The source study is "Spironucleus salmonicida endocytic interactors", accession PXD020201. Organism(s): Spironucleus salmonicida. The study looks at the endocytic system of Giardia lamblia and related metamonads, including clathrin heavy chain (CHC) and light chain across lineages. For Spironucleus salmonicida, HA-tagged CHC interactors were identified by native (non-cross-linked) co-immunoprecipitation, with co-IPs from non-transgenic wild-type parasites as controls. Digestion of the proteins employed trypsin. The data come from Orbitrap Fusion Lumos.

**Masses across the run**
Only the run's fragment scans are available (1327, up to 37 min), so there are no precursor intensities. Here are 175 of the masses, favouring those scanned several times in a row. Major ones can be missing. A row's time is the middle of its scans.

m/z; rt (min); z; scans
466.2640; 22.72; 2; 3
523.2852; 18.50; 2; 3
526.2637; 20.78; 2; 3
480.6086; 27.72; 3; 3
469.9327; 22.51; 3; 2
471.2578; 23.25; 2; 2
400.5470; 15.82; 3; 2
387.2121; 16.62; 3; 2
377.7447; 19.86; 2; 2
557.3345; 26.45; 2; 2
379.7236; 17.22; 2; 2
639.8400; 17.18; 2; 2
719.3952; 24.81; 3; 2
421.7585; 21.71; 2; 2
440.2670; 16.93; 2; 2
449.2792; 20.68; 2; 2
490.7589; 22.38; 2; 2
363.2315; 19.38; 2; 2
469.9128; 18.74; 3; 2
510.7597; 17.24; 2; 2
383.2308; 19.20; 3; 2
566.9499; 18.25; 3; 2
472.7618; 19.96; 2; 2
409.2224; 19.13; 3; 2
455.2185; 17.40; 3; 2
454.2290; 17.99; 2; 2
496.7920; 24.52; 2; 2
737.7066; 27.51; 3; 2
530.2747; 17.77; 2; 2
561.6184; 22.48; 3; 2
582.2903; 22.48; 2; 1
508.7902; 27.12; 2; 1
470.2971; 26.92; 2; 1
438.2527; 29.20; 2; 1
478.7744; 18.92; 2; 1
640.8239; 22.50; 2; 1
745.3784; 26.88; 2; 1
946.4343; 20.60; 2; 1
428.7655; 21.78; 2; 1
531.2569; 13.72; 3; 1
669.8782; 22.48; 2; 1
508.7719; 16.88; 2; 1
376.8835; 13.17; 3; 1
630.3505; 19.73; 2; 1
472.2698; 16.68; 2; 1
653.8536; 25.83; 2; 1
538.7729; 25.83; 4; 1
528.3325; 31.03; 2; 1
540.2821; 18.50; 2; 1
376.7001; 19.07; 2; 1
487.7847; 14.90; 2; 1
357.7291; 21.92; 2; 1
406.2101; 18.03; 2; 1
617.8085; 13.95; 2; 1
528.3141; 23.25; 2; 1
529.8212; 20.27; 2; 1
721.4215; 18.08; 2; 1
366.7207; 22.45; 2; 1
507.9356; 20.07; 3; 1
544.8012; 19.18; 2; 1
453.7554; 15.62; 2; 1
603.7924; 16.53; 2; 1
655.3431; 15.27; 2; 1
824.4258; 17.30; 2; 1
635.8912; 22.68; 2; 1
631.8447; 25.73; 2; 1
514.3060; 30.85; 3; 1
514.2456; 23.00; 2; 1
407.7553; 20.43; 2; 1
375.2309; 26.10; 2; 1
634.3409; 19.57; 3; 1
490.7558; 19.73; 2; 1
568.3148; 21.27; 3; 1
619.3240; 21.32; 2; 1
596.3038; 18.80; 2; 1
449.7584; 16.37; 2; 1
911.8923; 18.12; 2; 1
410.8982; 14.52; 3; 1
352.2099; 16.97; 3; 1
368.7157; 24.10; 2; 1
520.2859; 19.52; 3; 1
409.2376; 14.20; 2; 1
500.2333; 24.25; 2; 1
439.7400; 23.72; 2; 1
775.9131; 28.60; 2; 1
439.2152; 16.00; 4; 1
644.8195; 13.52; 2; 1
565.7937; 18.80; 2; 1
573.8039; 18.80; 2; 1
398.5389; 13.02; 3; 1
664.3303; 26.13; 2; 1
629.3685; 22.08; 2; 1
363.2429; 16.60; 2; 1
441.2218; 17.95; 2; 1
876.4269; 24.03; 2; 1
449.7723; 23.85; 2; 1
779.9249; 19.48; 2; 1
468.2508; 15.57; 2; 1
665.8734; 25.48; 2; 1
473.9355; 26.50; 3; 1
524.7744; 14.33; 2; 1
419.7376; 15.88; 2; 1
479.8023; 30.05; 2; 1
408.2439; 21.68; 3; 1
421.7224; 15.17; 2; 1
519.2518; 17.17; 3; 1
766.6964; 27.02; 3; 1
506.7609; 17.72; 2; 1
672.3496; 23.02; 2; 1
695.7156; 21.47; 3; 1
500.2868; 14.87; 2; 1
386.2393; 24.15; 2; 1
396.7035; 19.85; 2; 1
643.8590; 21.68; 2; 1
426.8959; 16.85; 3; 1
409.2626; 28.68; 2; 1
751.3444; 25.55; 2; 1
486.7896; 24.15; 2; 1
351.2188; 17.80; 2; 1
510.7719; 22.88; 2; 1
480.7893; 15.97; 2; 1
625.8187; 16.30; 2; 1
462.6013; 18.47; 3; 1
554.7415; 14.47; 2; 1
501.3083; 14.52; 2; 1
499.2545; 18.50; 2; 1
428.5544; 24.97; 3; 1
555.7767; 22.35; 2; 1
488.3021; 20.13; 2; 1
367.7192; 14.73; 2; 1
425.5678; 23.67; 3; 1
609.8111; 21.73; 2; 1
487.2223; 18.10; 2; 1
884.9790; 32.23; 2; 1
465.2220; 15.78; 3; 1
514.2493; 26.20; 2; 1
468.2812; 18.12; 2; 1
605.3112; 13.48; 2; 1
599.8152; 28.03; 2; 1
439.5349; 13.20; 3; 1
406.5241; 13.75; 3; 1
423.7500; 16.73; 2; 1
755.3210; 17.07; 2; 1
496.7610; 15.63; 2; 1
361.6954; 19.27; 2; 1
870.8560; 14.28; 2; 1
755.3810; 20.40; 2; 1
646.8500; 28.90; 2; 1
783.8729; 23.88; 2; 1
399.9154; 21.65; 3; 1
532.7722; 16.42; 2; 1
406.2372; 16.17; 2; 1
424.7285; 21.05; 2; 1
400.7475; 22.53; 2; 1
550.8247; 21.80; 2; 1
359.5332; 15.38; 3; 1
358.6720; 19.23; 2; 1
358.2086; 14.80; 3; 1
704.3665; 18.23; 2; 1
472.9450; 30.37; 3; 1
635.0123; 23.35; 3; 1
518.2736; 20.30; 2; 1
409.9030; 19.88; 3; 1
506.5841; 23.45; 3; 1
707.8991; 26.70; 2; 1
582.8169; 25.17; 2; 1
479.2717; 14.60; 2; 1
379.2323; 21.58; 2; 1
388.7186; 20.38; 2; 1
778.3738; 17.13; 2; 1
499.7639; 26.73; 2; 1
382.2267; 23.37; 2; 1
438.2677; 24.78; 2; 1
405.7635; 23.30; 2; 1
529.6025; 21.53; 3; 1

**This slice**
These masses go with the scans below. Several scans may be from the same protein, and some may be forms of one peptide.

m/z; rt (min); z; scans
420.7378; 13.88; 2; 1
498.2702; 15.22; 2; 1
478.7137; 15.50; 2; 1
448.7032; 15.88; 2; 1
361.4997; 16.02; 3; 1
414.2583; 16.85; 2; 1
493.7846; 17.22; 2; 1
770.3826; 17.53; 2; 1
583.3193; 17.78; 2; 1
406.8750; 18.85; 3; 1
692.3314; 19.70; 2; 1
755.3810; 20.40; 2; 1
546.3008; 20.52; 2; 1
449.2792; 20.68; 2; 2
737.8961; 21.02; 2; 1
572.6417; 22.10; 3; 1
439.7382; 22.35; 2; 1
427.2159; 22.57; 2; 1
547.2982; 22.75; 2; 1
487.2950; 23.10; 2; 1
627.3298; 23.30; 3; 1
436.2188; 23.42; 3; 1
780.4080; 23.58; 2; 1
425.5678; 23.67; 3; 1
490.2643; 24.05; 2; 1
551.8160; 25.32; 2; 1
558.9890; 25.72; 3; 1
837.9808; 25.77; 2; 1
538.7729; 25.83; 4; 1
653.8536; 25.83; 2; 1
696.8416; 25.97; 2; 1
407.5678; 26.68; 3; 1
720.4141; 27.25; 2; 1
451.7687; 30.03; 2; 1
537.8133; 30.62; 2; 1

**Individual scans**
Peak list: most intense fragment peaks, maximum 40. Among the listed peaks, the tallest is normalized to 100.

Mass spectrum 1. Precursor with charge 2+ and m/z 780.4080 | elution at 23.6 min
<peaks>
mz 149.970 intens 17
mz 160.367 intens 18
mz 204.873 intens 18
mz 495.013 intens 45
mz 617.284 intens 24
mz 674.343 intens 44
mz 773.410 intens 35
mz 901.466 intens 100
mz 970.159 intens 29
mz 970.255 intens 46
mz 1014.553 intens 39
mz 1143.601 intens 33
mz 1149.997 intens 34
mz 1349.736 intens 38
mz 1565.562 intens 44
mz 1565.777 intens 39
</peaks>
Interpretation: AVVM(+15.99)EIQVNGGDIAK
Reliability: 0.90
Assigned peaks:
674.343 → y7
773.410 → y8
901.466 → y9
1014.553 → y10
1143.601 → y11

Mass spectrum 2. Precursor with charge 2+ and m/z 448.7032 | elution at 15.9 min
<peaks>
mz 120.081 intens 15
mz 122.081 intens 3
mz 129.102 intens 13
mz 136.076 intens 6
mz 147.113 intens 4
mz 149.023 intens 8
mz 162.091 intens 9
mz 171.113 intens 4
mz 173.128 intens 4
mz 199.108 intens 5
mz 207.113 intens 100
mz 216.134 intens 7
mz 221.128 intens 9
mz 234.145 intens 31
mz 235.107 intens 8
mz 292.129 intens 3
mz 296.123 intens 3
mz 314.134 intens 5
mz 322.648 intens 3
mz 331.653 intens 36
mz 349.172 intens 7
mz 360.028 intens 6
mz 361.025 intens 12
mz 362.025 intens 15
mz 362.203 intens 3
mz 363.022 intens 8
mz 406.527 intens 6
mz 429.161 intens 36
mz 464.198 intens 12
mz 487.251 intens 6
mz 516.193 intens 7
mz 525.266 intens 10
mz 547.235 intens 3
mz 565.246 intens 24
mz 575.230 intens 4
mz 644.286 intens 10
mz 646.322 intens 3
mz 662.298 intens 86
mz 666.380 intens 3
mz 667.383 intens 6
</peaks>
Interpretation: SFPTDDSK
Reliability: 0.99
Assigned peaks:
147.113 → y1
234.145 → y2
349.172 → y3
464.198 → y4
565.246 → y5
662.298 → y6
331.653 → y6(2+)
235.107 → b2
129.102 → y1-H2O
216.134 → y2-H2O
547.235 → y5-H2O
644.286 → y6-H2O
322.648 → y6-H2O(2+)
207.113 → a2
171.113 → int(PT-CO)
199.108 → int(PT)
296.123 → int(PTD-H2O)
314.134 → int(PTD)
429.161 → int(PTDD)
516.193 → int(PTDDS)
120.081 → Imm-F

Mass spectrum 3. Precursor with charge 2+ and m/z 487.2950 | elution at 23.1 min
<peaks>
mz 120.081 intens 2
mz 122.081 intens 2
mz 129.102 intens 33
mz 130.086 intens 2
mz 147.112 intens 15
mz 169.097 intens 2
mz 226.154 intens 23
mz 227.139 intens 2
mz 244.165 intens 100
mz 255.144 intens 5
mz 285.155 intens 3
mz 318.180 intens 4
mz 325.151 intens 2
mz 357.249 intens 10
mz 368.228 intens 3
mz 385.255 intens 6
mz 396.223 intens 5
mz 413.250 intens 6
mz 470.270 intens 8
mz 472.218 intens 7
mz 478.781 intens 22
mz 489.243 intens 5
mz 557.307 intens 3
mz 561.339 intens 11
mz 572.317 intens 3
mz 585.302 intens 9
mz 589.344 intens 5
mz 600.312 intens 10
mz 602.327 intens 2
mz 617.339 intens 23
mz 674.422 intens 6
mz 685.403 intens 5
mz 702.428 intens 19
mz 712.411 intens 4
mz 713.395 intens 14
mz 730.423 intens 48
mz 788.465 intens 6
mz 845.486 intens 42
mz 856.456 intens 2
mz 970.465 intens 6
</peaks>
Interpretation: KGNLGFLPK
Reliability: 0.99
Assigned peaks:
147.112 → y1
244.165 → y2
357.249 → y3
561.339 → y5
674.422 → y6
788.465 → y7
845.486 → y8
413.250 → b4
470.270 → b5
617.339 → b6
730.423 → b7
129.102 → y1-H2O
130.086 → y1-NH3
226.154 → y2-H2O
227.139 → y2-NH3
169.097 → b2-NH3
396.223 → b4-NH3
600.312 → b6-NH3
712.411 → b7-H2O
713.395 → b7-NH3
385.255 → a4
589.344 → a6
702.428 → a7
478.781 → prec-NH3(2+)
285.155 → int(GNL)
318.180 → int(LGF)
120.081 → Imm-F

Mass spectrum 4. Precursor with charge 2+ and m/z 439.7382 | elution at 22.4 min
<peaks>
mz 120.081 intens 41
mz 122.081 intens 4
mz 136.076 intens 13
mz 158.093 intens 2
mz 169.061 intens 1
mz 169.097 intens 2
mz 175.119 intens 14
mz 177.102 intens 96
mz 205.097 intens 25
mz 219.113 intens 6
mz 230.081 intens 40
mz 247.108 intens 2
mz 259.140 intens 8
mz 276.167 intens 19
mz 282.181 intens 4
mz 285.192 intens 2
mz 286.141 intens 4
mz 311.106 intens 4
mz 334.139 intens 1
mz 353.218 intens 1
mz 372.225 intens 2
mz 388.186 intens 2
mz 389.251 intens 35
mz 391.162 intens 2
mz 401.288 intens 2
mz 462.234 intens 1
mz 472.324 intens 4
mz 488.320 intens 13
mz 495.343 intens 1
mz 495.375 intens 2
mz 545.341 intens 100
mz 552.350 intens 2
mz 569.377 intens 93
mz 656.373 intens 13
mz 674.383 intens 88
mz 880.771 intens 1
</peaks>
Interpretation: GFEGVITR
Reliability: 0.99
Assigned peaks:
175.119 → y1
276.167 → y2
389.251 → y3
488.320 → y4
545.341 → y5
674.383 → y6
205.097 → b2
334.139 → b3
391.162 → b4
158.093 → y1-NH3
259.140 → y2-NH3
372.225 → y3-NH3
656.373 → y6-H2O
177.102 → a2
286.141 → int(EGV)
120.081 → Imm-F

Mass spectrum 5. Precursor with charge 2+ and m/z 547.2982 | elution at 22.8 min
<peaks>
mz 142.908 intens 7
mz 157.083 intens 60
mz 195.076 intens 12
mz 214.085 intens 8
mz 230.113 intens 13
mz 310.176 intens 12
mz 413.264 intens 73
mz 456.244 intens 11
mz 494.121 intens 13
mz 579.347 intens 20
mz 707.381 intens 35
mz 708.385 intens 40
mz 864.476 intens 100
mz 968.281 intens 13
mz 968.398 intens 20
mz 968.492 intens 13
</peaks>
Interpretation: TQGVEGLVYK
Reliability: 0.90
Assigned peaks:
310.176 → y2
579.347 → y5
708.385 → y6
864.476 → y8
230.113 → b2

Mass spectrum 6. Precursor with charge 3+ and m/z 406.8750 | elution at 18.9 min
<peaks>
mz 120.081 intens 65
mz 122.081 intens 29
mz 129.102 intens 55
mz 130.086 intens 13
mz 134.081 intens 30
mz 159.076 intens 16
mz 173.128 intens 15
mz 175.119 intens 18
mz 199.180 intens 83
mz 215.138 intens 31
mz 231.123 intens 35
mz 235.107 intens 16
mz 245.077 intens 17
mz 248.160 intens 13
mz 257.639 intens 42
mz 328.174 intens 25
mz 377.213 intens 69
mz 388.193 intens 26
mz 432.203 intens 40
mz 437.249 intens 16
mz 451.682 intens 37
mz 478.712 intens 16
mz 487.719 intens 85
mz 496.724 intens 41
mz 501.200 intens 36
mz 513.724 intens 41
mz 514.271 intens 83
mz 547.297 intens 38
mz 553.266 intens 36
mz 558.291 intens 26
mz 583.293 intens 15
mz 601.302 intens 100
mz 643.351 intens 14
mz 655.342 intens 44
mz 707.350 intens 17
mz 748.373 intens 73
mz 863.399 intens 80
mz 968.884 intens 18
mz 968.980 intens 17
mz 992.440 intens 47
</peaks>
Interpretation: IIEDFSHTTR
Reliability: 0.99
Assigned peaks:
175.119 → y1
377.213 → y3
514.271 → y4
257.639 → y4(2+)
601.302 → y5
748.373 → y6
863.399 → y7
432.203 → y7(2+)
992.440 → y8
496.724 → y8(2+)
553.266 → y9(2+)
583.293 → y5-H2O
487.719 → y8-H2O(2+)
199.180 → a2
235.107 → int(FS)
245.077 → int(ED)
120.081 → Imm-F

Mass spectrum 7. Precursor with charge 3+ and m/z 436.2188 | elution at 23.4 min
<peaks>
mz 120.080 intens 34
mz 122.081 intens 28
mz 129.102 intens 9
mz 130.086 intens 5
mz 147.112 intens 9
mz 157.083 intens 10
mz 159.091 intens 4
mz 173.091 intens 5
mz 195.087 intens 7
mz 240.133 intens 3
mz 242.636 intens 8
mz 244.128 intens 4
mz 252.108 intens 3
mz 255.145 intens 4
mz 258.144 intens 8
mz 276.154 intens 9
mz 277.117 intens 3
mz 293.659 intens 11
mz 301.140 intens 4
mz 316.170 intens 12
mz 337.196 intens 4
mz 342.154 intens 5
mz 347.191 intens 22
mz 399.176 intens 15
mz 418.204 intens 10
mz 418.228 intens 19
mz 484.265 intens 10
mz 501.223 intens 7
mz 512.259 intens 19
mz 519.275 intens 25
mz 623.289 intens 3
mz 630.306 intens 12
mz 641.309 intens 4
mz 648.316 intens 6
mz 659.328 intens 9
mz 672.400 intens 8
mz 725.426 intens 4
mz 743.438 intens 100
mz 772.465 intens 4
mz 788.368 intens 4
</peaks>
Interpretation: FGHGIFETAAEK
Reliability: 0.99
Assigned peaks:
147.112 → y1
276.154 → y2
347.191 → y3
418.228 → y4
519.275 → y5
648.316 → y6
342.154 → b3
399.176 → b4
512.259 → b5
659.328 → b6
788.368 → b7
129.102 → y1-H2O
130.086 → y1-NH3
258.144 → y2-H2O
630.306 → y6-H2O
484.265 → a5
173.091 → int(TA)
195.087 → int(GH)
244.128 → int(TAA)
252.108 → int(GHG)
277.117 → int(FE)
120.080 → Imm-F

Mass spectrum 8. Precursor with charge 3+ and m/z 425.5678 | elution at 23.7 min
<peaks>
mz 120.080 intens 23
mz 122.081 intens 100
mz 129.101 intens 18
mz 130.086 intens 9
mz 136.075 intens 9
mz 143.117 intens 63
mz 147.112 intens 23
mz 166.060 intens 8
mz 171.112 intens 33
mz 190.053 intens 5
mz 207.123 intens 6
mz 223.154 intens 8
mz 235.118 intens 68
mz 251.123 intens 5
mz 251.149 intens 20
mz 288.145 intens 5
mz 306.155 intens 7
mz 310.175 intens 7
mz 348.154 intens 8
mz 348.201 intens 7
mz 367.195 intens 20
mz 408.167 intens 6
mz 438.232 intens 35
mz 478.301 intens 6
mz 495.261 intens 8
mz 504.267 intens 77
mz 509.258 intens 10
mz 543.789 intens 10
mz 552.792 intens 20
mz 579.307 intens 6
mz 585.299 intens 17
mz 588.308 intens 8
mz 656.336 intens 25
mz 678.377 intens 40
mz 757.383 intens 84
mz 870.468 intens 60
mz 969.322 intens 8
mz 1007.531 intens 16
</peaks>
Interpretation: VAPHLTAFAGYK
Reliability: 0.99
Assigned peaks:
147.112 → y1
310.175 → y2
367.195 → y3
438.232 → y4
585.299 → y5
656.336 → y6
757.383 → y7
870.468 → y8
1007.531 → y9
504.267 → y9(2+)
552.792 → y10(2+)
588.308 → y11(2+)
171.112 → b2
129.101 → y1-H2O
130.086 → y1-NH3
495.261 → y9-H2O(2+)
543.789 → y10-H2O(2+)
579.307 → y11-H2O(2+)
143.117 → a2
207.123 → int(PH-CO)
223.154 → int(HL-CO)
235.118 → int(PH)
251.149 → int(HL)
306.155 → int(APH)
348.201 → int(PHL)
120.080 → Imm-F
136.075 → Imm-Y

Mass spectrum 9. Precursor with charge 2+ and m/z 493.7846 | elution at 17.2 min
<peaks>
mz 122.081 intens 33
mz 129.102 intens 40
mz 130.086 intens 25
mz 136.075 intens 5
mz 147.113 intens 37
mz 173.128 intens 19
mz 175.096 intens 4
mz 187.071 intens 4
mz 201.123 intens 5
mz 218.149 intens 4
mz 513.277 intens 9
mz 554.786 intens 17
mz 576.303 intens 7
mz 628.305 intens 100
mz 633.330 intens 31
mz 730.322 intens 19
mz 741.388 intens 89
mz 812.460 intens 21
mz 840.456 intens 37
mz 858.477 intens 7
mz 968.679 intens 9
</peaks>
Interpretation: DAVRADIVK
Reliability: 0.90
Assigned peaks:
147.113 → y1
187.071 → b2
513.277 → b5
628.305 → b6
741.388 → b7
840.456 → b8
129.102 → y1-H2O
130.086 → y1-NH3
812.460 → a8

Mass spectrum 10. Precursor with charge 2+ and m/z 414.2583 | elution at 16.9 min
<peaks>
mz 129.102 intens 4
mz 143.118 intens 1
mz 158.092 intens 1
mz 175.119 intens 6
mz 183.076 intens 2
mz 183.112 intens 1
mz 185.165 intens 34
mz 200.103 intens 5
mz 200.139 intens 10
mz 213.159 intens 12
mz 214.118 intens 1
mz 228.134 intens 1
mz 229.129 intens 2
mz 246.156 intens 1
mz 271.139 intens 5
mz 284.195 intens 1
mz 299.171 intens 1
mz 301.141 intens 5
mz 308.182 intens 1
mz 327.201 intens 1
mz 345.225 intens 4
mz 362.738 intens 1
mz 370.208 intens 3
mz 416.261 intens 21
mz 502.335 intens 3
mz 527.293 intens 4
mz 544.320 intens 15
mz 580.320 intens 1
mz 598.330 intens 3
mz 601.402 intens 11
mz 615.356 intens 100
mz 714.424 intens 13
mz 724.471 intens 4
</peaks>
Interpretation: LVAQAVAR
Reliability: 0.99
Assigned peaks:
175.119 → y1
246.156 → y2
345.225 → y3
416.261 → y4
544.320 → y5
615.356 → y6
308.182 → y6(2+)
714.424 → y7
213.159 → b2
284.195 → b3
158.092 → y1-NH3
229.129 → y2-NH3
527.293 → y5-NH3
598.330 → y6-NH3
185.165 → a2
200.103 → int(AQ)
271.139 → int(AQA)
299.171 → int(VAQ)
370.208 → int(VAQA)

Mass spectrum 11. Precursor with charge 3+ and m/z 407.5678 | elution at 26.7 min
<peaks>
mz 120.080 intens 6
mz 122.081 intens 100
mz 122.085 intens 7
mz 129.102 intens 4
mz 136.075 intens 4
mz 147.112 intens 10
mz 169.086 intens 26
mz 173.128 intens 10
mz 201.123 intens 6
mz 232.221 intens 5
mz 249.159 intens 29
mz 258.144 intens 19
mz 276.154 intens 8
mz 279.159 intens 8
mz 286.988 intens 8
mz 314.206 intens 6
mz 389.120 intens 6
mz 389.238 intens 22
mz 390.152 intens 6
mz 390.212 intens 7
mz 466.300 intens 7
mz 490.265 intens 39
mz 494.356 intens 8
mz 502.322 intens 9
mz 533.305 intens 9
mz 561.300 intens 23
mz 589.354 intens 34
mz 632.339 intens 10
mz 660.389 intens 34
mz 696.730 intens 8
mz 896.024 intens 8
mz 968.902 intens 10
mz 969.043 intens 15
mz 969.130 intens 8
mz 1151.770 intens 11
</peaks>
Interpretation: KVDFAASLLEK
Reliability: 0.99
Assigned peaks:
147.112 → y1
276.154 → y2
389.238 → y3
502.322 → y4
589.354 → y5
660.389 → y6
490.265 → b4
561.300 → b5
632.339 → b6
129.102 → y1-H2O
258.144 → y2-H2O
533.305 → a5
173.128 → int(SL-CO)
201.123 → int(SL)
314.206 → int(SLL)
120.080 → Imm-F

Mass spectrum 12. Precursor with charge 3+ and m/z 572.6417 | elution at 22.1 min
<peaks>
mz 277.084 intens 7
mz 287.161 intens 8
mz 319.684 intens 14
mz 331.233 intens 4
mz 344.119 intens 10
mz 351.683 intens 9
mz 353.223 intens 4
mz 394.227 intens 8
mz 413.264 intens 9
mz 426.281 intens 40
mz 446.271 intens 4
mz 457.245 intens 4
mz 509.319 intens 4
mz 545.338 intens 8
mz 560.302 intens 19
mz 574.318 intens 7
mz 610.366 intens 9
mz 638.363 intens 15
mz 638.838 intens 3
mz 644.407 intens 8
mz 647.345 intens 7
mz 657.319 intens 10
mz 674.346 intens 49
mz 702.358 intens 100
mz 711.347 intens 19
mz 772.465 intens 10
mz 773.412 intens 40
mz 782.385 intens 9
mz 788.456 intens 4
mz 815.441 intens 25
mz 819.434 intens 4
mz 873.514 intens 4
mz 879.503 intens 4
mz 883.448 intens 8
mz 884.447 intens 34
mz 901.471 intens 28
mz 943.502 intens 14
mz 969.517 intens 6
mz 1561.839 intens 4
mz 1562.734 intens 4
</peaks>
Against scan 1, the neutral mass is about 156.10 Da heavier. Shared peaks include that scan's y7, y8 and y9.
Interpretation: RAVVM(+15.99)EIQVNGGDIAK
Reliability: 0.99
Assigned peaks:
331.233 → y3
560.302 → y6
674.346 → y7
773.412 → y8
901.471 → y9
426.281 → b4
287.161 → b5(2+)
702.358 → b6
351.683 → b6(2+)
815.441 → b7
943.502 → b8
657.319 → y7-NH3
884.447 → y9-NH3
509.319 → b5-CH4SO
638.363 → b6-CH4SO
879.503 → b8-CH4SO
277.084 → int(M(+15.99)E)
344.119 → int(NGGD)

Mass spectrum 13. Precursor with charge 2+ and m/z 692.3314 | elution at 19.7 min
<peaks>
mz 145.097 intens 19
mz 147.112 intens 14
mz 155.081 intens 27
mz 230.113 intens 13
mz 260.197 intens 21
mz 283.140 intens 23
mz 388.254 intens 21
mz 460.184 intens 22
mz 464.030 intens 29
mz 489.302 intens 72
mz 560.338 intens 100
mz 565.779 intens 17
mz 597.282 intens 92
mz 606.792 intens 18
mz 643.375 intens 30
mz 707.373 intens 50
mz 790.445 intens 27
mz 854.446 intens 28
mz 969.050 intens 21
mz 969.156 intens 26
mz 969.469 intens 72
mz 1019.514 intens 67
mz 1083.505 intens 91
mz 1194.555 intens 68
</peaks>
Interpretation: ATQNDFM(+15.99)ATQLK
Reliability: 0.99
Assigned peaks:
147.112 → y1
260.197 → y2
388.254 → y3
489.302 → y4
560.338 → y5
707.373 → y6
854.446 → y7
969.469 → y8
1083.505 → y9
643.375 → y6-CH4SO
790.445 → y7-CH4SO
1019.514 → y9-CH4SO
597.282 → y10-H2O(2+)
155.081 → b2-H2O
283.140 → b3-H2O
145.097 → a2
230.113 → int(TQ)

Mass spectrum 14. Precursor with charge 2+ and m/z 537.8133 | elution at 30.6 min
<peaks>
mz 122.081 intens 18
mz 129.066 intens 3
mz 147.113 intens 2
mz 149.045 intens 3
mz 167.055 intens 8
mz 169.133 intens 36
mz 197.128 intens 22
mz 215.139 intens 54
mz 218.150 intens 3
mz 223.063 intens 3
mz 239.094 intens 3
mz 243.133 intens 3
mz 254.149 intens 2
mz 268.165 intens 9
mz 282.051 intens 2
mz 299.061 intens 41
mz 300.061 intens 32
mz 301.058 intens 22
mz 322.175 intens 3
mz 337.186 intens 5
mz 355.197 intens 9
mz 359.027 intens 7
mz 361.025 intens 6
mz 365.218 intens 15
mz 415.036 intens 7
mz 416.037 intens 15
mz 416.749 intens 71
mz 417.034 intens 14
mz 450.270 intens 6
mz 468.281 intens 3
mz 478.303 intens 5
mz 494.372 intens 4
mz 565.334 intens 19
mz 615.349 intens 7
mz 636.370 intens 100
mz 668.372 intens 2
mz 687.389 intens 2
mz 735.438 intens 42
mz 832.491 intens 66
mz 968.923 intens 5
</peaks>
Interpretation: EIPVASIFAK
Reliability: 0.99
Assigned peaks:
147.113 → y1
218.150 → y2
365.218 → y3
478.303 → y4
565.334 → y5
636.370 → y6
735.438 → y7
832.491 → y8
416.749 → y8(2+)
243.133 → b2
322.175 → b3-H2O
215.139 → a2
169.133 → int(PV-CO)
197.128 → int(PV)
268.165 → int(PVA)
355.197 → int(PVAS)
468.281 → int(PVASI)
615.349 → int(PVASIF)

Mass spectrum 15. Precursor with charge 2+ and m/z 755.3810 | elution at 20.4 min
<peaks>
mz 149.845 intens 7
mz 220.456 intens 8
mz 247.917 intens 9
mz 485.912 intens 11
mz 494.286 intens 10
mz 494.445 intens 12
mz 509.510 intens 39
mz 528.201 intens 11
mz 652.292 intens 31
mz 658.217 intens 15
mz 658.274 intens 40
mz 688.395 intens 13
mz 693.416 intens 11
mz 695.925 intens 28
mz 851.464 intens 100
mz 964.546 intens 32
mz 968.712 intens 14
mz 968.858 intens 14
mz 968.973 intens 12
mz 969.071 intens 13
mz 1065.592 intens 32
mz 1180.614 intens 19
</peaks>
Interpretation: NSQDTIYAQQITK
Reliability: 0.90
Assigned peaks:
688.395 → y6
851.464 → y7
964.546 → y8
1065.592 → y9
1180.614 → y10
528.201 → b5-H2O

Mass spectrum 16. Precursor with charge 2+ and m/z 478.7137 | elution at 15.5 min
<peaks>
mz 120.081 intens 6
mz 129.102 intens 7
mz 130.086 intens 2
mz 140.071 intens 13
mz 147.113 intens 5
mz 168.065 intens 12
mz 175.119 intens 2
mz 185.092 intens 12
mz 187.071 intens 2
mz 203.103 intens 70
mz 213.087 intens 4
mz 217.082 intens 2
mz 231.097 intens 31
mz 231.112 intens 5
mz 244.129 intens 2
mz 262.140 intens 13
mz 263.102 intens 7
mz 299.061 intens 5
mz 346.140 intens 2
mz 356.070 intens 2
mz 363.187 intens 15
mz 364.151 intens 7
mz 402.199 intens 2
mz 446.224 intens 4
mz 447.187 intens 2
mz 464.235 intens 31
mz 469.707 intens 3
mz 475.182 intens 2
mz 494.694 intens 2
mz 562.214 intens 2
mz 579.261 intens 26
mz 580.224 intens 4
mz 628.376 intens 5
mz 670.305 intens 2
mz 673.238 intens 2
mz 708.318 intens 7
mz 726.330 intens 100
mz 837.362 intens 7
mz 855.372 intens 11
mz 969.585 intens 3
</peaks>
Interpretation: TEFDTTDK
Reliability: 0.99
Assigned peaks:
147.113 → y1
262.140 → y2
363.187 → y3
464.235 → y4
579.261 → y5
726.330 → y6
855.372 → y7
231.097 → b2
129.102 → y1-H2O
130.086 → y1-NH3
244.129 → y2-H2O
446.224 → y4-H2O
708.318 → y6-H2O
837.362 → y7-H2O
213.087 → b2-H2O
475.182 → b4-H2O
203.103 → a2
469.707 → prec-H2O(2+)
217.082 → int(DT)
263.102 → int(FD)
346.140 → int(FDT-H2O)
364.151 → int(FDT)
120.081 → Imm-F

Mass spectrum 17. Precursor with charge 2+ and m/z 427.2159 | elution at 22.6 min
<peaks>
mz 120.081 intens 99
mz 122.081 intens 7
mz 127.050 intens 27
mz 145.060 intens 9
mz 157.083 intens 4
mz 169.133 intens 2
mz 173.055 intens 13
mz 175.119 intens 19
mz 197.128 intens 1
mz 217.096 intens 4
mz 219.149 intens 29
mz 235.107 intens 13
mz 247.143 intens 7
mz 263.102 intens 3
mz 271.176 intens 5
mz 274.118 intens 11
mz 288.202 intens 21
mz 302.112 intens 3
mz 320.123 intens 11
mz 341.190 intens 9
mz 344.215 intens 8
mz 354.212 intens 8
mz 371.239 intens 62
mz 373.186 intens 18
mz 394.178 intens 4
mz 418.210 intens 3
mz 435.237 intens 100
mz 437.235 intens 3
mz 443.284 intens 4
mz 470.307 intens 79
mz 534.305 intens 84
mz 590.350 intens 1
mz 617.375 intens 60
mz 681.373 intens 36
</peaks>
Interpretation: GDFVM(+15.99)IR
Reliability: 0.99
Assigned peaks:
175.119 → y1
288.202 → y2
435.237 → y3
534.305 → y4
681.373 → y5
341.190 → y5(2+)
173.055 → b2
320.123 → b3
271.176 → y2-NH3
371.239 → y3-CH4SO
470.307 → y4-CH4SO
617.375 → y5-CH4SO
302.112 → b3-H2O
145.060 → a2
418.210 → prec-H2O(2+)
219.149 → int(FV-CO)
235.107 → int(DF-CO)
247.143 → int(FV)
263.102 → int(DF)
394.178 → int(FVM(+15.99))
120.081 → Imm-F

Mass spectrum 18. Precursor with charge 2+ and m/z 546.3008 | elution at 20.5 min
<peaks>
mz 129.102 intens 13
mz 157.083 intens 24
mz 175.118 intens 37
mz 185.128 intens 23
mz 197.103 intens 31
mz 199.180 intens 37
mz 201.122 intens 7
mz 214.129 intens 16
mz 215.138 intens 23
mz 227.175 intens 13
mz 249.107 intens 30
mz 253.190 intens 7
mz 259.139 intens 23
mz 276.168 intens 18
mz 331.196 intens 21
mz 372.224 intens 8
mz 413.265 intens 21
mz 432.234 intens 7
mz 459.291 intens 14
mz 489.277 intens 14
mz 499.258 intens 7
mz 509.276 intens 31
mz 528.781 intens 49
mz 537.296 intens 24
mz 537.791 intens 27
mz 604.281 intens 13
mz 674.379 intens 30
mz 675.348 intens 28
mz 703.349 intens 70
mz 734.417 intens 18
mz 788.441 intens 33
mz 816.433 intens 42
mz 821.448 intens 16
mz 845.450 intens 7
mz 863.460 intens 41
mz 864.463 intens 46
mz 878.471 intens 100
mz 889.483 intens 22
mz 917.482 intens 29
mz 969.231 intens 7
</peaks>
Against scan 4, the neutral mass is about 213.13 Da heavier. Shared peaks include scan 4's y1, y2 and y6. Shifted by that mass: that scan's b4 to 604.281 (b6 here).
Interpretation: GRGFEGVITR
Reliability: 0.99
Assigned peaks:
175.118 → y1
276.168 → y2
674.379 → y6
821.448 → y7
878.471 → y8
214.129 → b2
604.281 → b6
703.349 → b7
816.433 → b8
917.482 → b9
259.139 → y2-NH3
372.224 → y3-NH3
509.276 → y9-NH3(2+)
197.103 → b2-NH3
788.441 → a8
889.483 → a9
537.296 → prec-H2O(2+)
537.791 → prec-NH3(2+)
215.138 → int(IT)
Probable second peptide in the scan: LLEQFKPSK (2+, m/z 545.32): b2 227.175, y3 331.196, y4 459.291, y6 734.417, y7 863.460

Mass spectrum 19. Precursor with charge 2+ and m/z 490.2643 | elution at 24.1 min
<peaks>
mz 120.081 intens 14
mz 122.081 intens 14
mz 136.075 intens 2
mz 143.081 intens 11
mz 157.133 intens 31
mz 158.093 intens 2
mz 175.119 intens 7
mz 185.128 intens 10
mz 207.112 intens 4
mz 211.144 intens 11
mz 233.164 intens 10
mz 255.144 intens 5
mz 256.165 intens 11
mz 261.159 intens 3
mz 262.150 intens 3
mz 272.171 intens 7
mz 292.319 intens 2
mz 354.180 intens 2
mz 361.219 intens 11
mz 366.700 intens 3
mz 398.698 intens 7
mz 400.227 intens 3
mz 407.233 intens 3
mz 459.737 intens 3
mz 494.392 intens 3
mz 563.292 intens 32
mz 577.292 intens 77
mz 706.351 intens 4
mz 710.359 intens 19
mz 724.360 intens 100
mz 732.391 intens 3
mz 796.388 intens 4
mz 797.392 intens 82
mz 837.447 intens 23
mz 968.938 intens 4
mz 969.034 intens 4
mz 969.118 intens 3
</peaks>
Interpretation: AALFSEVSR
Reliability: 0.99
Assigned peaks:
175.119 → y1
262.150 → y2
361.219 → y3
577.292 → y5
724.360 → y6
837.447 → y7
143.081 → b2
256.165 → b3
158.093 → y1-NH3
706.351 → y6-H2O
157.133 → int(AL-CO)
185.128 → int(AL)
233.164 → int(LF-CO)
261.159 → int(LF)
120.081 → Imm-F

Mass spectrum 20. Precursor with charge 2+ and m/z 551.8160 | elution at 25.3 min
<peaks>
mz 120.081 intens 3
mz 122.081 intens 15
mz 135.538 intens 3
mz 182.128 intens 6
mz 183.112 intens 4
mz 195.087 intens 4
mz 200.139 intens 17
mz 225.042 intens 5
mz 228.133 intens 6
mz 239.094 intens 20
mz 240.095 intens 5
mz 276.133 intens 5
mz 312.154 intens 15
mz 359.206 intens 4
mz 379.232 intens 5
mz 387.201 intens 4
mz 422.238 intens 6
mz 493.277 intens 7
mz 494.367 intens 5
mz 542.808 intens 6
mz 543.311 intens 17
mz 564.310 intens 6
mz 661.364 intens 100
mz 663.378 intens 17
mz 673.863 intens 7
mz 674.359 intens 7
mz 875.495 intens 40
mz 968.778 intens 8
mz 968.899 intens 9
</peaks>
Interpretation: QVTLPAAFQK
Reliability: 0.99
Assigned peaks:
422.238 → y3
493.277 → y4
564.310 → y5
661.364 → y6
875.495 → y8
228.133 → b2
312.154 → b3-NH3
663.378 → b7-H2O
200.139 → a2
542.808 → prec-H2O(2+)
276.133 → int(FQ)
387.201 → int(PAAF)
120.081 → Imm-F

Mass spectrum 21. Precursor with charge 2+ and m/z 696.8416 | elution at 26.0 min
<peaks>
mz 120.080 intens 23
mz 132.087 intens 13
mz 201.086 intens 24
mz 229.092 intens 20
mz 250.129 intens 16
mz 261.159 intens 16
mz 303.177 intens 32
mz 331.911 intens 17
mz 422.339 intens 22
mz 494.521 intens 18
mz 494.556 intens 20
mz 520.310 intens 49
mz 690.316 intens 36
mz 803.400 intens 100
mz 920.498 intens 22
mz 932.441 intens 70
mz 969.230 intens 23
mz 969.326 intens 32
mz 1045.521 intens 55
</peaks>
Interpretation: EAFLELNASDQR
Reliability: 0.99
Assigned peaks:
303.177 → y2
690.316 → y6
803.400 → y7
932.441 → y8
1045.521 → y9
201.086 → b2
261.159 → int(FL)
120.080 → Imm-F

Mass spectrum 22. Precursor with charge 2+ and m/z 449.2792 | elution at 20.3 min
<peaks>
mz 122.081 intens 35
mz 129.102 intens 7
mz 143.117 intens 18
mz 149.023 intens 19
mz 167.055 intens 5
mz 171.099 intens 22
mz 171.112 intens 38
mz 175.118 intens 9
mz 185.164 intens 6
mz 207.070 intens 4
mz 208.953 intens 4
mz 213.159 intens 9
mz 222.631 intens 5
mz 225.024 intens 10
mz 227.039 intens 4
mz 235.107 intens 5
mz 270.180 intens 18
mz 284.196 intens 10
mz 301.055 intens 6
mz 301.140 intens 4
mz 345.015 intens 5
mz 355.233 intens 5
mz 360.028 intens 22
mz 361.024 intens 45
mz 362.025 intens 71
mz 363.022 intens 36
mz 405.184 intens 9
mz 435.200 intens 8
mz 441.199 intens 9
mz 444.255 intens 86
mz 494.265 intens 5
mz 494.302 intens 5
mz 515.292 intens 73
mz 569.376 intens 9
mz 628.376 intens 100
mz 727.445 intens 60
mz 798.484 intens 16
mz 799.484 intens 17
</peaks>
Interpretation: VAVLAPATR
Reliability: 0.99
Assigned peaks:
175.118 → y1
444.255 → y4
222.631 → y4(2+)
515.292 → y5
628.376 → y6
727.445 → y7
798.484 → y8
171.112 → b2
270.180 → b3
143.117 → a2
185.164 → int(VL-CO)
213.159 → int(VL)
284.196 → int(AVL)
355.233 → int(AVLA)

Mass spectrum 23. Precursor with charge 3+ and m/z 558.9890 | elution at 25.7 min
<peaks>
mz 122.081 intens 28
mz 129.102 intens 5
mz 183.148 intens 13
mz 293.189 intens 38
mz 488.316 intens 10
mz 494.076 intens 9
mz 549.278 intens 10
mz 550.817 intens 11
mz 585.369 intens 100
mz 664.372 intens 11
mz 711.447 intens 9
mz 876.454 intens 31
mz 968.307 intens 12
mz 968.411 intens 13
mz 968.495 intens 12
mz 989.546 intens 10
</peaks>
Interpretation: ILAHTQPDLTPIISR
Reliability: 0.90
Assigned peaks:
488.316 → y4
585.369 → y5
293.189 → y5(2+)
664.372 → b6
876.454 → b8
989.546 → b9

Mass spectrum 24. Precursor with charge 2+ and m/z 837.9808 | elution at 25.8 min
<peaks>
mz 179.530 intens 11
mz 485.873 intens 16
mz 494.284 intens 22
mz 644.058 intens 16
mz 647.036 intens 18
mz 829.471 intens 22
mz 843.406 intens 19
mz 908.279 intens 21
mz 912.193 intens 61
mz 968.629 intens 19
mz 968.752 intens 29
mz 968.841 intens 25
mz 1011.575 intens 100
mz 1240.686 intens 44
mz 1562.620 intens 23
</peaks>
Interpretation: ILAHTQPDLTPIISR
Reliability: 0.60
Assigned peaks:
1011.575 → y9
1240.686 → y11
829.471 → prec-NH3(2+)

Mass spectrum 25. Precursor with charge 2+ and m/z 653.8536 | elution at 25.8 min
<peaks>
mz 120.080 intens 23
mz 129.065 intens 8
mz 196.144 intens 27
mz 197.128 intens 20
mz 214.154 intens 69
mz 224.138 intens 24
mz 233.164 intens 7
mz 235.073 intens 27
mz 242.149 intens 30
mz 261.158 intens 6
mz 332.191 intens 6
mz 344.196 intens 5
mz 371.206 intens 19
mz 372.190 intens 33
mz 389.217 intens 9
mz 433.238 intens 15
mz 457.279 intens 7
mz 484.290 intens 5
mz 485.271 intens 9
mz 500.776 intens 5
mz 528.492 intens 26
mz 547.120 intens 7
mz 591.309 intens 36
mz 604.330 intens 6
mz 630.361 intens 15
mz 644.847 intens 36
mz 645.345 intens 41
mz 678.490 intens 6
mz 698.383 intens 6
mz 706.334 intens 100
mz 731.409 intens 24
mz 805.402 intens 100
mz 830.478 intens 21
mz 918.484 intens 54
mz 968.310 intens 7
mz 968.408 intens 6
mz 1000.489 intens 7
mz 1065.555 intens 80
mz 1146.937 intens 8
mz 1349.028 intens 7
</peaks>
Interpretation: QIFLVDSATNAK
Reliability: 0.99
Assigned peaks:
332.191 → y3
433.238 → y4
591.309 → y6
706.334 → y7
805.402 → y8
918.484 → y9
1065.555 → y10
242.149 → b2
389.217 → b3
224.138 → b2-H2O
371.206 → b3-H2O
372.190 → b3-NH3
484.290 → b4-H2O
485.271 → b4-NH3
698.383 → b6-H2O
214.154 → a2
644.847 → prec-H2O(2+)
233.164 → int(IF-CO)
261.158 → int(IF)
120.080 → Imm-F
645.345 → prec-H2O(2+)+i

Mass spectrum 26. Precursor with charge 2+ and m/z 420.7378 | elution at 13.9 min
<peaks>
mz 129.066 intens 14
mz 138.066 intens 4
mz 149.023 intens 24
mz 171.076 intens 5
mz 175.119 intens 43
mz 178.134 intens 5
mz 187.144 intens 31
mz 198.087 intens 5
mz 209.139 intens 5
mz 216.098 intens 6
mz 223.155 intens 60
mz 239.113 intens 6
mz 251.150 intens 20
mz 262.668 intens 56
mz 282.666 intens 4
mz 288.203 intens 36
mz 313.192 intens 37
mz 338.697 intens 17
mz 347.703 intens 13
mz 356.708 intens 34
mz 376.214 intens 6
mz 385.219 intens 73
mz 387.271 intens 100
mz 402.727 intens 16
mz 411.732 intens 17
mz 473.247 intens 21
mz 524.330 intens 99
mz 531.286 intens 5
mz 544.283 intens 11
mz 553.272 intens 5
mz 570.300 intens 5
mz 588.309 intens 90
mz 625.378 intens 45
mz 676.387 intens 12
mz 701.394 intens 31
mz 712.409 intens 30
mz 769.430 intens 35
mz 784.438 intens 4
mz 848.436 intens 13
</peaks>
Interpretation: AGSTHVLR
Reliability: 0.99
Assigned peaks:
175.119 → y1
288.203 → y2
387.271 → y3
524.330 → y4
262.668 → y4(2+)
625.378 → y5
313.192 → y5(2+)
712.409 → y6
356.708 → y6(2+)
769.430 → y7
385.219 → y7(2+)
129.066 → b2
216.098 → b3
553.272 → b6
347.703 → y6-H2O(2+)
376.214 → y7-H2O(2+)
198.087 → b3-H2O
411.732 → prec-H2O(2+)
239.113 → int(TH)

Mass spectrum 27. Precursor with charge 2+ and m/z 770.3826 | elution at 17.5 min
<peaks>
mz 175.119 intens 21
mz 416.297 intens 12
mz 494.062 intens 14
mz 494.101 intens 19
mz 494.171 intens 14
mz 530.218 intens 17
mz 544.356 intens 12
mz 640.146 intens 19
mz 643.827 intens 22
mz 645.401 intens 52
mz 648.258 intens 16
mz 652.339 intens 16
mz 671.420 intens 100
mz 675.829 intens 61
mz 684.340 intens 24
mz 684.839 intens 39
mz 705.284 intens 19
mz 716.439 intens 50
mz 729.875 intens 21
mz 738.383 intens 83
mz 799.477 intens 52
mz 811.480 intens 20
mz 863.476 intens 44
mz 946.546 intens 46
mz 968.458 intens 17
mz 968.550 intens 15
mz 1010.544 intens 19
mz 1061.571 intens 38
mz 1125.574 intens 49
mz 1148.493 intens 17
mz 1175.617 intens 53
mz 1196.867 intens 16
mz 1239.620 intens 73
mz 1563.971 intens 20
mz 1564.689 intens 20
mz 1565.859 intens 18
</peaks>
Relative to scan 13, this peptide measures about 156.10 Da heavier. Moved by the same mass: that scan's y2 to 416.297 (y3 here), y3 to 544.356 (y4 here), y4 to 645.401 (y5 here), y5 to 716.439 (y6 here), y6 to 863.476 (y7 here).
Interpretation: ATQNDFM(+15.99)ATQLKR
Reliability: 0.99
Assigned peaks:
175.119 → y1
416.297 → y3
544.356 → y4
645.401 → y5
716.439 → y6
863.476 → y7
1010.544 → y8
1125.574 → y9
1239.620 → y10
684.340 → y11(2+)
530.218 → b5
799.477 → y7-CH4SO
946.546 → y8-CH4SO
1061.571 → y9-CH4SO
1175.617 → y10-CH4SO
652.339 → y11-CH4SO(2+)
675.829 → y11-NH3(2+)
738.383 → prec-CH4SO(2+)
684.839 → y11(2+)+i

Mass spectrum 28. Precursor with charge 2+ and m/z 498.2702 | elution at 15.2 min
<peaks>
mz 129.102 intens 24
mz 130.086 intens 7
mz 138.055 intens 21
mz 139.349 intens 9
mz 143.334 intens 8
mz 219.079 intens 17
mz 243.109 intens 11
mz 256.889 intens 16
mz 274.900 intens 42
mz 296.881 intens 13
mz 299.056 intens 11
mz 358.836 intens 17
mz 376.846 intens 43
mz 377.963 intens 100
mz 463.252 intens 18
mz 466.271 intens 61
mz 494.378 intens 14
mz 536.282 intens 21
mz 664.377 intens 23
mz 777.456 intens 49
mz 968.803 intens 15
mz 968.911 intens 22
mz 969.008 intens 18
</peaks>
Interpretation: AM(+15.99)LKNQFK
Reliability: 0.90
Assigned peaks:
536.282 → y4
664.377 → y5
777.456 → y6
219.079 → b2
129.102 → y1-H2O
130.086 → y1-NH3
466.271 → prec-CH4SO(2+)

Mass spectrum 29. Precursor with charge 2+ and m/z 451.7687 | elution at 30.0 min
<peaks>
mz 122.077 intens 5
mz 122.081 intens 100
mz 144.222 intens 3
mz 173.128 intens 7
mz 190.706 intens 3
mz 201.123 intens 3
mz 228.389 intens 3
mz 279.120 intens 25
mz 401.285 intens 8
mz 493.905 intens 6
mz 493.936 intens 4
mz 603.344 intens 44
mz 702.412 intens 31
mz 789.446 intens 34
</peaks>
Interpretation: LSVSDLLR
Reliability: 0.99
Assigned peaks:
401.285 → y3
603.344 → y5
702.412 → y6
789.446 → y7
201.123 → b2
173.128 → a2

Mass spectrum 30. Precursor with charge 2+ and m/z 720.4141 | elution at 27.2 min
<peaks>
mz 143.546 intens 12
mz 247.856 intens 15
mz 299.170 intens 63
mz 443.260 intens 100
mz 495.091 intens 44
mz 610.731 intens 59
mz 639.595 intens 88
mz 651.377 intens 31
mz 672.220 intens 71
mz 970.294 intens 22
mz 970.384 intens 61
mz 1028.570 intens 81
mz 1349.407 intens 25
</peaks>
Interpretation: IANLGSLTNLPQAK
Reliability: 0.60
Assigned peaks:
443.260 → y4
1028.570 → y10
299.170 → b3
651.377 → b7-H2O

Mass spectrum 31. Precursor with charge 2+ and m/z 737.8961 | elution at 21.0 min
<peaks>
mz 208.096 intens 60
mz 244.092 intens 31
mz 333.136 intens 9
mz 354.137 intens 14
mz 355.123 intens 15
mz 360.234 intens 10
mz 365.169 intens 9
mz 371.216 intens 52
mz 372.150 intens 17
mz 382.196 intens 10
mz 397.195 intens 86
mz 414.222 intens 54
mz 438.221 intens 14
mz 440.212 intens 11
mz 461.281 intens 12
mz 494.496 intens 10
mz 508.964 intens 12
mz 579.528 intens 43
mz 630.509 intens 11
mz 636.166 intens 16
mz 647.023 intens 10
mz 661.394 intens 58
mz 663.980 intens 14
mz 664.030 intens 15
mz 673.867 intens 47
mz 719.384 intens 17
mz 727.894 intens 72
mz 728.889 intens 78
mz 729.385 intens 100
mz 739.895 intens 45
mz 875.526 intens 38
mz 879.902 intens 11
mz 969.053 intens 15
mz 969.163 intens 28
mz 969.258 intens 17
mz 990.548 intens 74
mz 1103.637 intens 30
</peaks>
Interpretation: QDQIDTISITKGR
Reliability: 0.99
Assigned peaks:
360.234 → y3
461.281 → y4
661.394 → y6
875.526 → y8
990.548 → y9
1103.637 → y10
673.867 → y12(2+)
244.092 → b2
372.150 → b3
354.137 → b3-H2O
355.123 → b3-NH3
728.889 → prec-H2O(2+)
729.385 → prec-NH3(2+)

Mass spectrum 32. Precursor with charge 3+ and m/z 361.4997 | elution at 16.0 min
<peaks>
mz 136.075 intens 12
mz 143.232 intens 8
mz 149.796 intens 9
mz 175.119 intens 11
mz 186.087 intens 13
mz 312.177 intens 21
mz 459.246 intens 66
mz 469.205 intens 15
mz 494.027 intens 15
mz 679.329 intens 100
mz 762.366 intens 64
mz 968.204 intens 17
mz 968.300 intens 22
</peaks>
Interpretation: AGQM(+15.99)GYFHR
Reliability: 0.99
Assigned peaks:
175.119 → y1
312.177 → y2
459.246 → y3
679.329 → y5
762.366 → y6-CH4SO
469.205 → y7-NH3(2+)
186.087 → int(GQ)
136.075 → Imm-Y

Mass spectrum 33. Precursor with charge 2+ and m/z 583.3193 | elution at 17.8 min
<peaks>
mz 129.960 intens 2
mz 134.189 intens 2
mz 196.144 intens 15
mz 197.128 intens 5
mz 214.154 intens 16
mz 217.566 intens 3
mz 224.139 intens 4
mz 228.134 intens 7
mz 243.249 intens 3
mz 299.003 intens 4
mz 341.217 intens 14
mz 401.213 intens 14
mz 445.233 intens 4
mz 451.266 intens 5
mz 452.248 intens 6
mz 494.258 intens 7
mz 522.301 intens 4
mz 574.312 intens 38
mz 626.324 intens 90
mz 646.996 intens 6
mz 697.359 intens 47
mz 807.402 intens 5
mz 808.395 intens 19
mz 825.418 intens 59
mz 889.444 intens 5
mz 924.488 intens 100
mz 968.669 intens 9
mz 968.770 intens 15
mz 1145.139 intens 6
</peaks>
Interpretation: QIVQAPQPER
Reliability: 0.99
Assigned peaks:
401.213 → y3
626.324 → y5
697.359 → y6
825.418 → y7
924.488 → y8
341.217 → b3
807.402 → y7-H2O
808.395 → y7-NH3
224.139 → b2-H2O
451.266 → b4-H2O
452.248 → b4-NH3
522.301 → b5-H2O
214.154 → a2
574.312 → prec-H2O(2+)
228.134 → int(VQ)

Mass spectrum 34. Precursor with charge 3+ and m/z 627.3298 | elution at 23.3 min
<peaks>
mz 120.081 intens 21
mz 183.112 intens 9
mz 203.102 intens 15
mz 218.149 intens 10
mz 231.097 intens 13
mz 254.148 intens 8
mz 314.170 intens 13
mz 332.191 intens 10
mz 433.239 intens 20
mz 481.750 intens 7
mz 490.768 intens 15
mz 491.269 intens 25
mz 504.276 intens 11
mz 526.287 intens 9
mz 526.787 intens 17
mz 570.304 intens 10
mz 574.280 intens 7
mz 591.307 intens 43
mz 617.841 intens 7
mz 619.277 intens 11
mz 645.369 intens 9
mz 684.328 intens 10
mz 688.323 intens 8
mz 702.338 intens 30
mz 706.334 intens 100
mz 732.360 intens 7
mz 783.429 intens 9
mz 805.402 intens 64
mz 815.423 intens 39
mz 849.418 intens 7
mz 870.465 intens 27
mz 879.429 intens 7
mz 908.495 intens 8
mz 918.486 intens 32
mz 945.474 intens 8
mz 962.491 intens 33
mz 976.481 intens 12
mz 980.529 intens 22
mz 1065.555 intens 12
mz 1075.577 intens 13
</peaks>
Compared with scan 25, the neutral mass is about 573.27 Da heavier. The peaks in common include that scan's y3, y4, y6, y7, y8, y9 and y10. Shifted by that mass: that scan's b2 to 815.423 (b7 here), b3 to 962.491 (b8 here).
Interpretation: TETNKQIFLVDSATNAK
Reliability: 0.99
Assigned peaks:
218.149 → y2
332.191 → y3
433.239 → y4
504.276 → y5
591.307 → y6
706.334 → y7
805.402 → y8
918.486 → y9
1065.555 → y10
231.097 → b2
574.280 → b5
702.338 → b6
815.423 → b7
962.491 → b8
481.750 → b8(2+)
1075.577 → b9
688.323 → y7-H2O
684.328 → b6-H2O
203.102 → a2
120.081 → Imm-F

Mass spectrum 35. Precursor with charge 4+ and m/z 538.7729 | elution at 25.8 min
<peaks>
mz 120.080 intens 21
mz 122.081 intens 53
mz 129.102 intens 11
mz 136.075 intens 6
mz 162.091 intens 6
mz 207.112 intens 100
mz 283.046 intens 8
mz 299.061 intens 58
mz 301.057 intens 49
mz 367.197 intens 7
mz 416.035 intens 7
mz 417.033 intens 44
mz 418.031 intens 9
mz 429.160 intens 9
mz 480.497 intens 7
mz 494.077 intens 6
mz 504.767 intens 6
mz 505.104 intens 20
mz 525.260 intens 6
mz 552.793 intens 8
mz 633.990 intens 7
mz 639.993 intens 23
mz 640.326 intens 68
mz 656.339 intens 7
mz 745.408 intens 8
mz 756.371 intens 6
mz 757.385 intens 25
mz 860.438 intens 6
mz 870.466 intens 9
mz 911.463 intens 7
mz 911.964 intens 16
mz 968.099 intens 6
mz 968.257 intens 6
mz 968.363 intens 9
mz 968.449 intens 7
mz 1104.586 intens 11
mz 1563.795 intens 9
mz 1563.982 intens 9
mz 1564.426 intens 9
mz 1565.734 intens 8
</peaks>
Against scan 8, this peptide measures about 877.38 Da heavier. Shared peaks include scan 8's y3, y6, y7, y8 and y10(2+).
Interpretation: SFPTDDSKVAPHLTAFAGYK
Reliability: 0.90
Assigned peaks:
367.197 → y3
656.339 → y6
757.385 → y7
870.466 → y8
1104.586 → y10
552.793 → y10(2+)
745.408 → y14(2+)
860.438 → y16(2+)
639.993 → y18(3+)
129.102 → y1-H2O
207.112 → a2
429.160 → int(PTDD)
120.080 → Imm-F
136.075 → Imm-Y

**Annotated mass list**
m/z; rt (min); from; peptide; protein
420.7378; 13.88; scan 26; AGSTHVLR; Ribosomal protein L3 (V6LM36)
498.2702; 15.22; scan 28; AM(+15.99)LKNQFK; Replication factor C (V6LIQ3)
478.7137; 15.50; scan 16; TEFDTTDK; Ribosomal protein L3 (V6LM36)
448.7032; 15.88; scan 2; SFPTDDSK; Ribosomal protein L3 (V6LM36)
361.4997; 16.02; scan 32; AGQM(+15.99)GYFHR; Ribosomal protein L3 (V6LM36)
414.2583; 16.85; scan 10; LVAQAVAR; Replication factor C (V6LIQ3)
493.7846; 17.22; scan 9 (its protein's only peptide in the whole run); DAVRADIVK; Uncharacterized protein (V6LVG6) (rests on one peptide)
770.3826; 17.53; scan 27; ATQNDFM(+15.99)ATQLKR; Ribosomal protein L3 (V6LM36)
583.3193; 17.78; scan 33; QIVQAPQPER; Ribosomal protein S10 (V6LPD7)
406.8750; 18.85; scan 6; IIEDFSHTTR; Replication factor C (V6LIQ3)
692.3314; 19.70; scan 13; ATQNDFM(+15.99)ATQLK; Ribosomal protein L3 (V6LM36)
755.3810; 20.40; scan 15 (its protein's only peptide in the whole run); NSQDTIYAQQITK; Syntaxin 16 (V6M2W7) (rests on one peptide)
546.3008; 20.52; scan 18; GRGFEGVITR; Ribosomal protein L3 (V6LM36)
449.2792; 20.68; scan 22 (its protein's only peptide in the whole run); VAVLAPATR; FeFe-hydrogenase 6 (K7R8M7) (rests on one peptide)
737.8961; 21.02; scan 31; QDQIDTISITKGR; Ribosomal protein L3 (V6LM36)
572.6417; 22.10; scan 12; RAVVM(+15.99)EIQVNGGDIAK; Ribosomal protein L3 (V6LM36)
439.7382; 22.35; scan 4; GFEGVITR; Ribosomal protein L3 (V6LM36)
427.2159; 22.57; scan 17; GDFVM(+15.99)IR; Ribosomal protein L3 (V6LM36)
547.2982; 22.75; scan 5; TQGVEGLVYK; Ribosomal protein S10 (V6LPD7)
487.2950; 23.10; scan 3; KGNLGFLPK; Ribosomal protein L3 (V6LM36)
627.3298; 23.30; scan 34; TETNKQIFLVDSATNAK; Ribosomal protein L3 (V6LM36)
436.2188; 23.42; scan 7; FGHGIFETAAEK; Ribosomal protein L3 (V6LM36)
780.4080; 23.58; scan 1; AVVM(+15.99)EIQVNGGDIAK; Ribosomal protein L3 (V6LM36)
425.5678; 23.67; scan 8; VAPHLTAFAGYK; Ribosomal protein L3 (V6LM36)
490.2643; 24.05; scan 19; AALFSEVSR; Macro domain-containing protein (V6LMR9)
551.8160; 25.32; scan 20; QVTLPAAFQK; Replication factor C (V6LIQ3)
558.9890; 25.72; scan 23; ILAHTQPDLTPIISR; Ribosomal protein L3 (V6LM36)
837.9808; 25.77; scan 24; ILAHTQPDLTPIISR (uncertain); Ribosomal protein L3 (V6LM36), if the peptide is right
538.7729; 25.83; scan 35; SFPTDDSKVAPHLTAFAGYK; Ribosomal protein L3 (V6LM36)
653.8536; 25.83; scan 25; QIFLVDSATNAK; Ribosomal protein L3 (V6LM36)
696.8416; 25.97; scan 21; EAFLELNASDQR; Replication factor C (V6LIQ3)
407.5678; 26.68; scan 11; KVDFAASLLEK; Ribosomal protein L3 (V6LM36)
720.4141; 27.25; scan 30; IANLGSLTNLPQAK (uncertain); Macro domain-containing protein (V6LMR9), if the peptide is right
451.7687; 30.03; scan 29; LSVSDLLR; Replication factor C (V6LIQ3)
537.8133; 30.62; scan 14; EIPVASIFAK; Ribosomal protein L3 (V6LM36)

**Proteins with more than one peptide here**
- Scans 1, 2, 3, 4, 7, 8, 11, 12, 13, 14, 16, 17, 18, 23, 25, 26, 27, 31, 32, 34 and 35: 21 peptides of Ribosomal protein L3 (SS50377_14282, V6LM36). These scans cover residues 11-19, 31-58, 137-149, 159-231, 266-291, 295-302, 318-324 and 361-372 of its 383 residues. Scan 24 may belong here too.
- Scans 5 and 33: 2 peptides of Ribosomal protein S10 (SS50377_13347, V6LPD7). These scans cover residues 30-39 and 105-114 of its 121 residues.
- Scans 6, 10, 20, 21, 28 and 29: 6 peptides of Replication factor C (SS50377_16643, V6LIQ3). These scans cover residues 58-77, 93-102, 123-132, 274-281 and 287-294 of its 316 residues.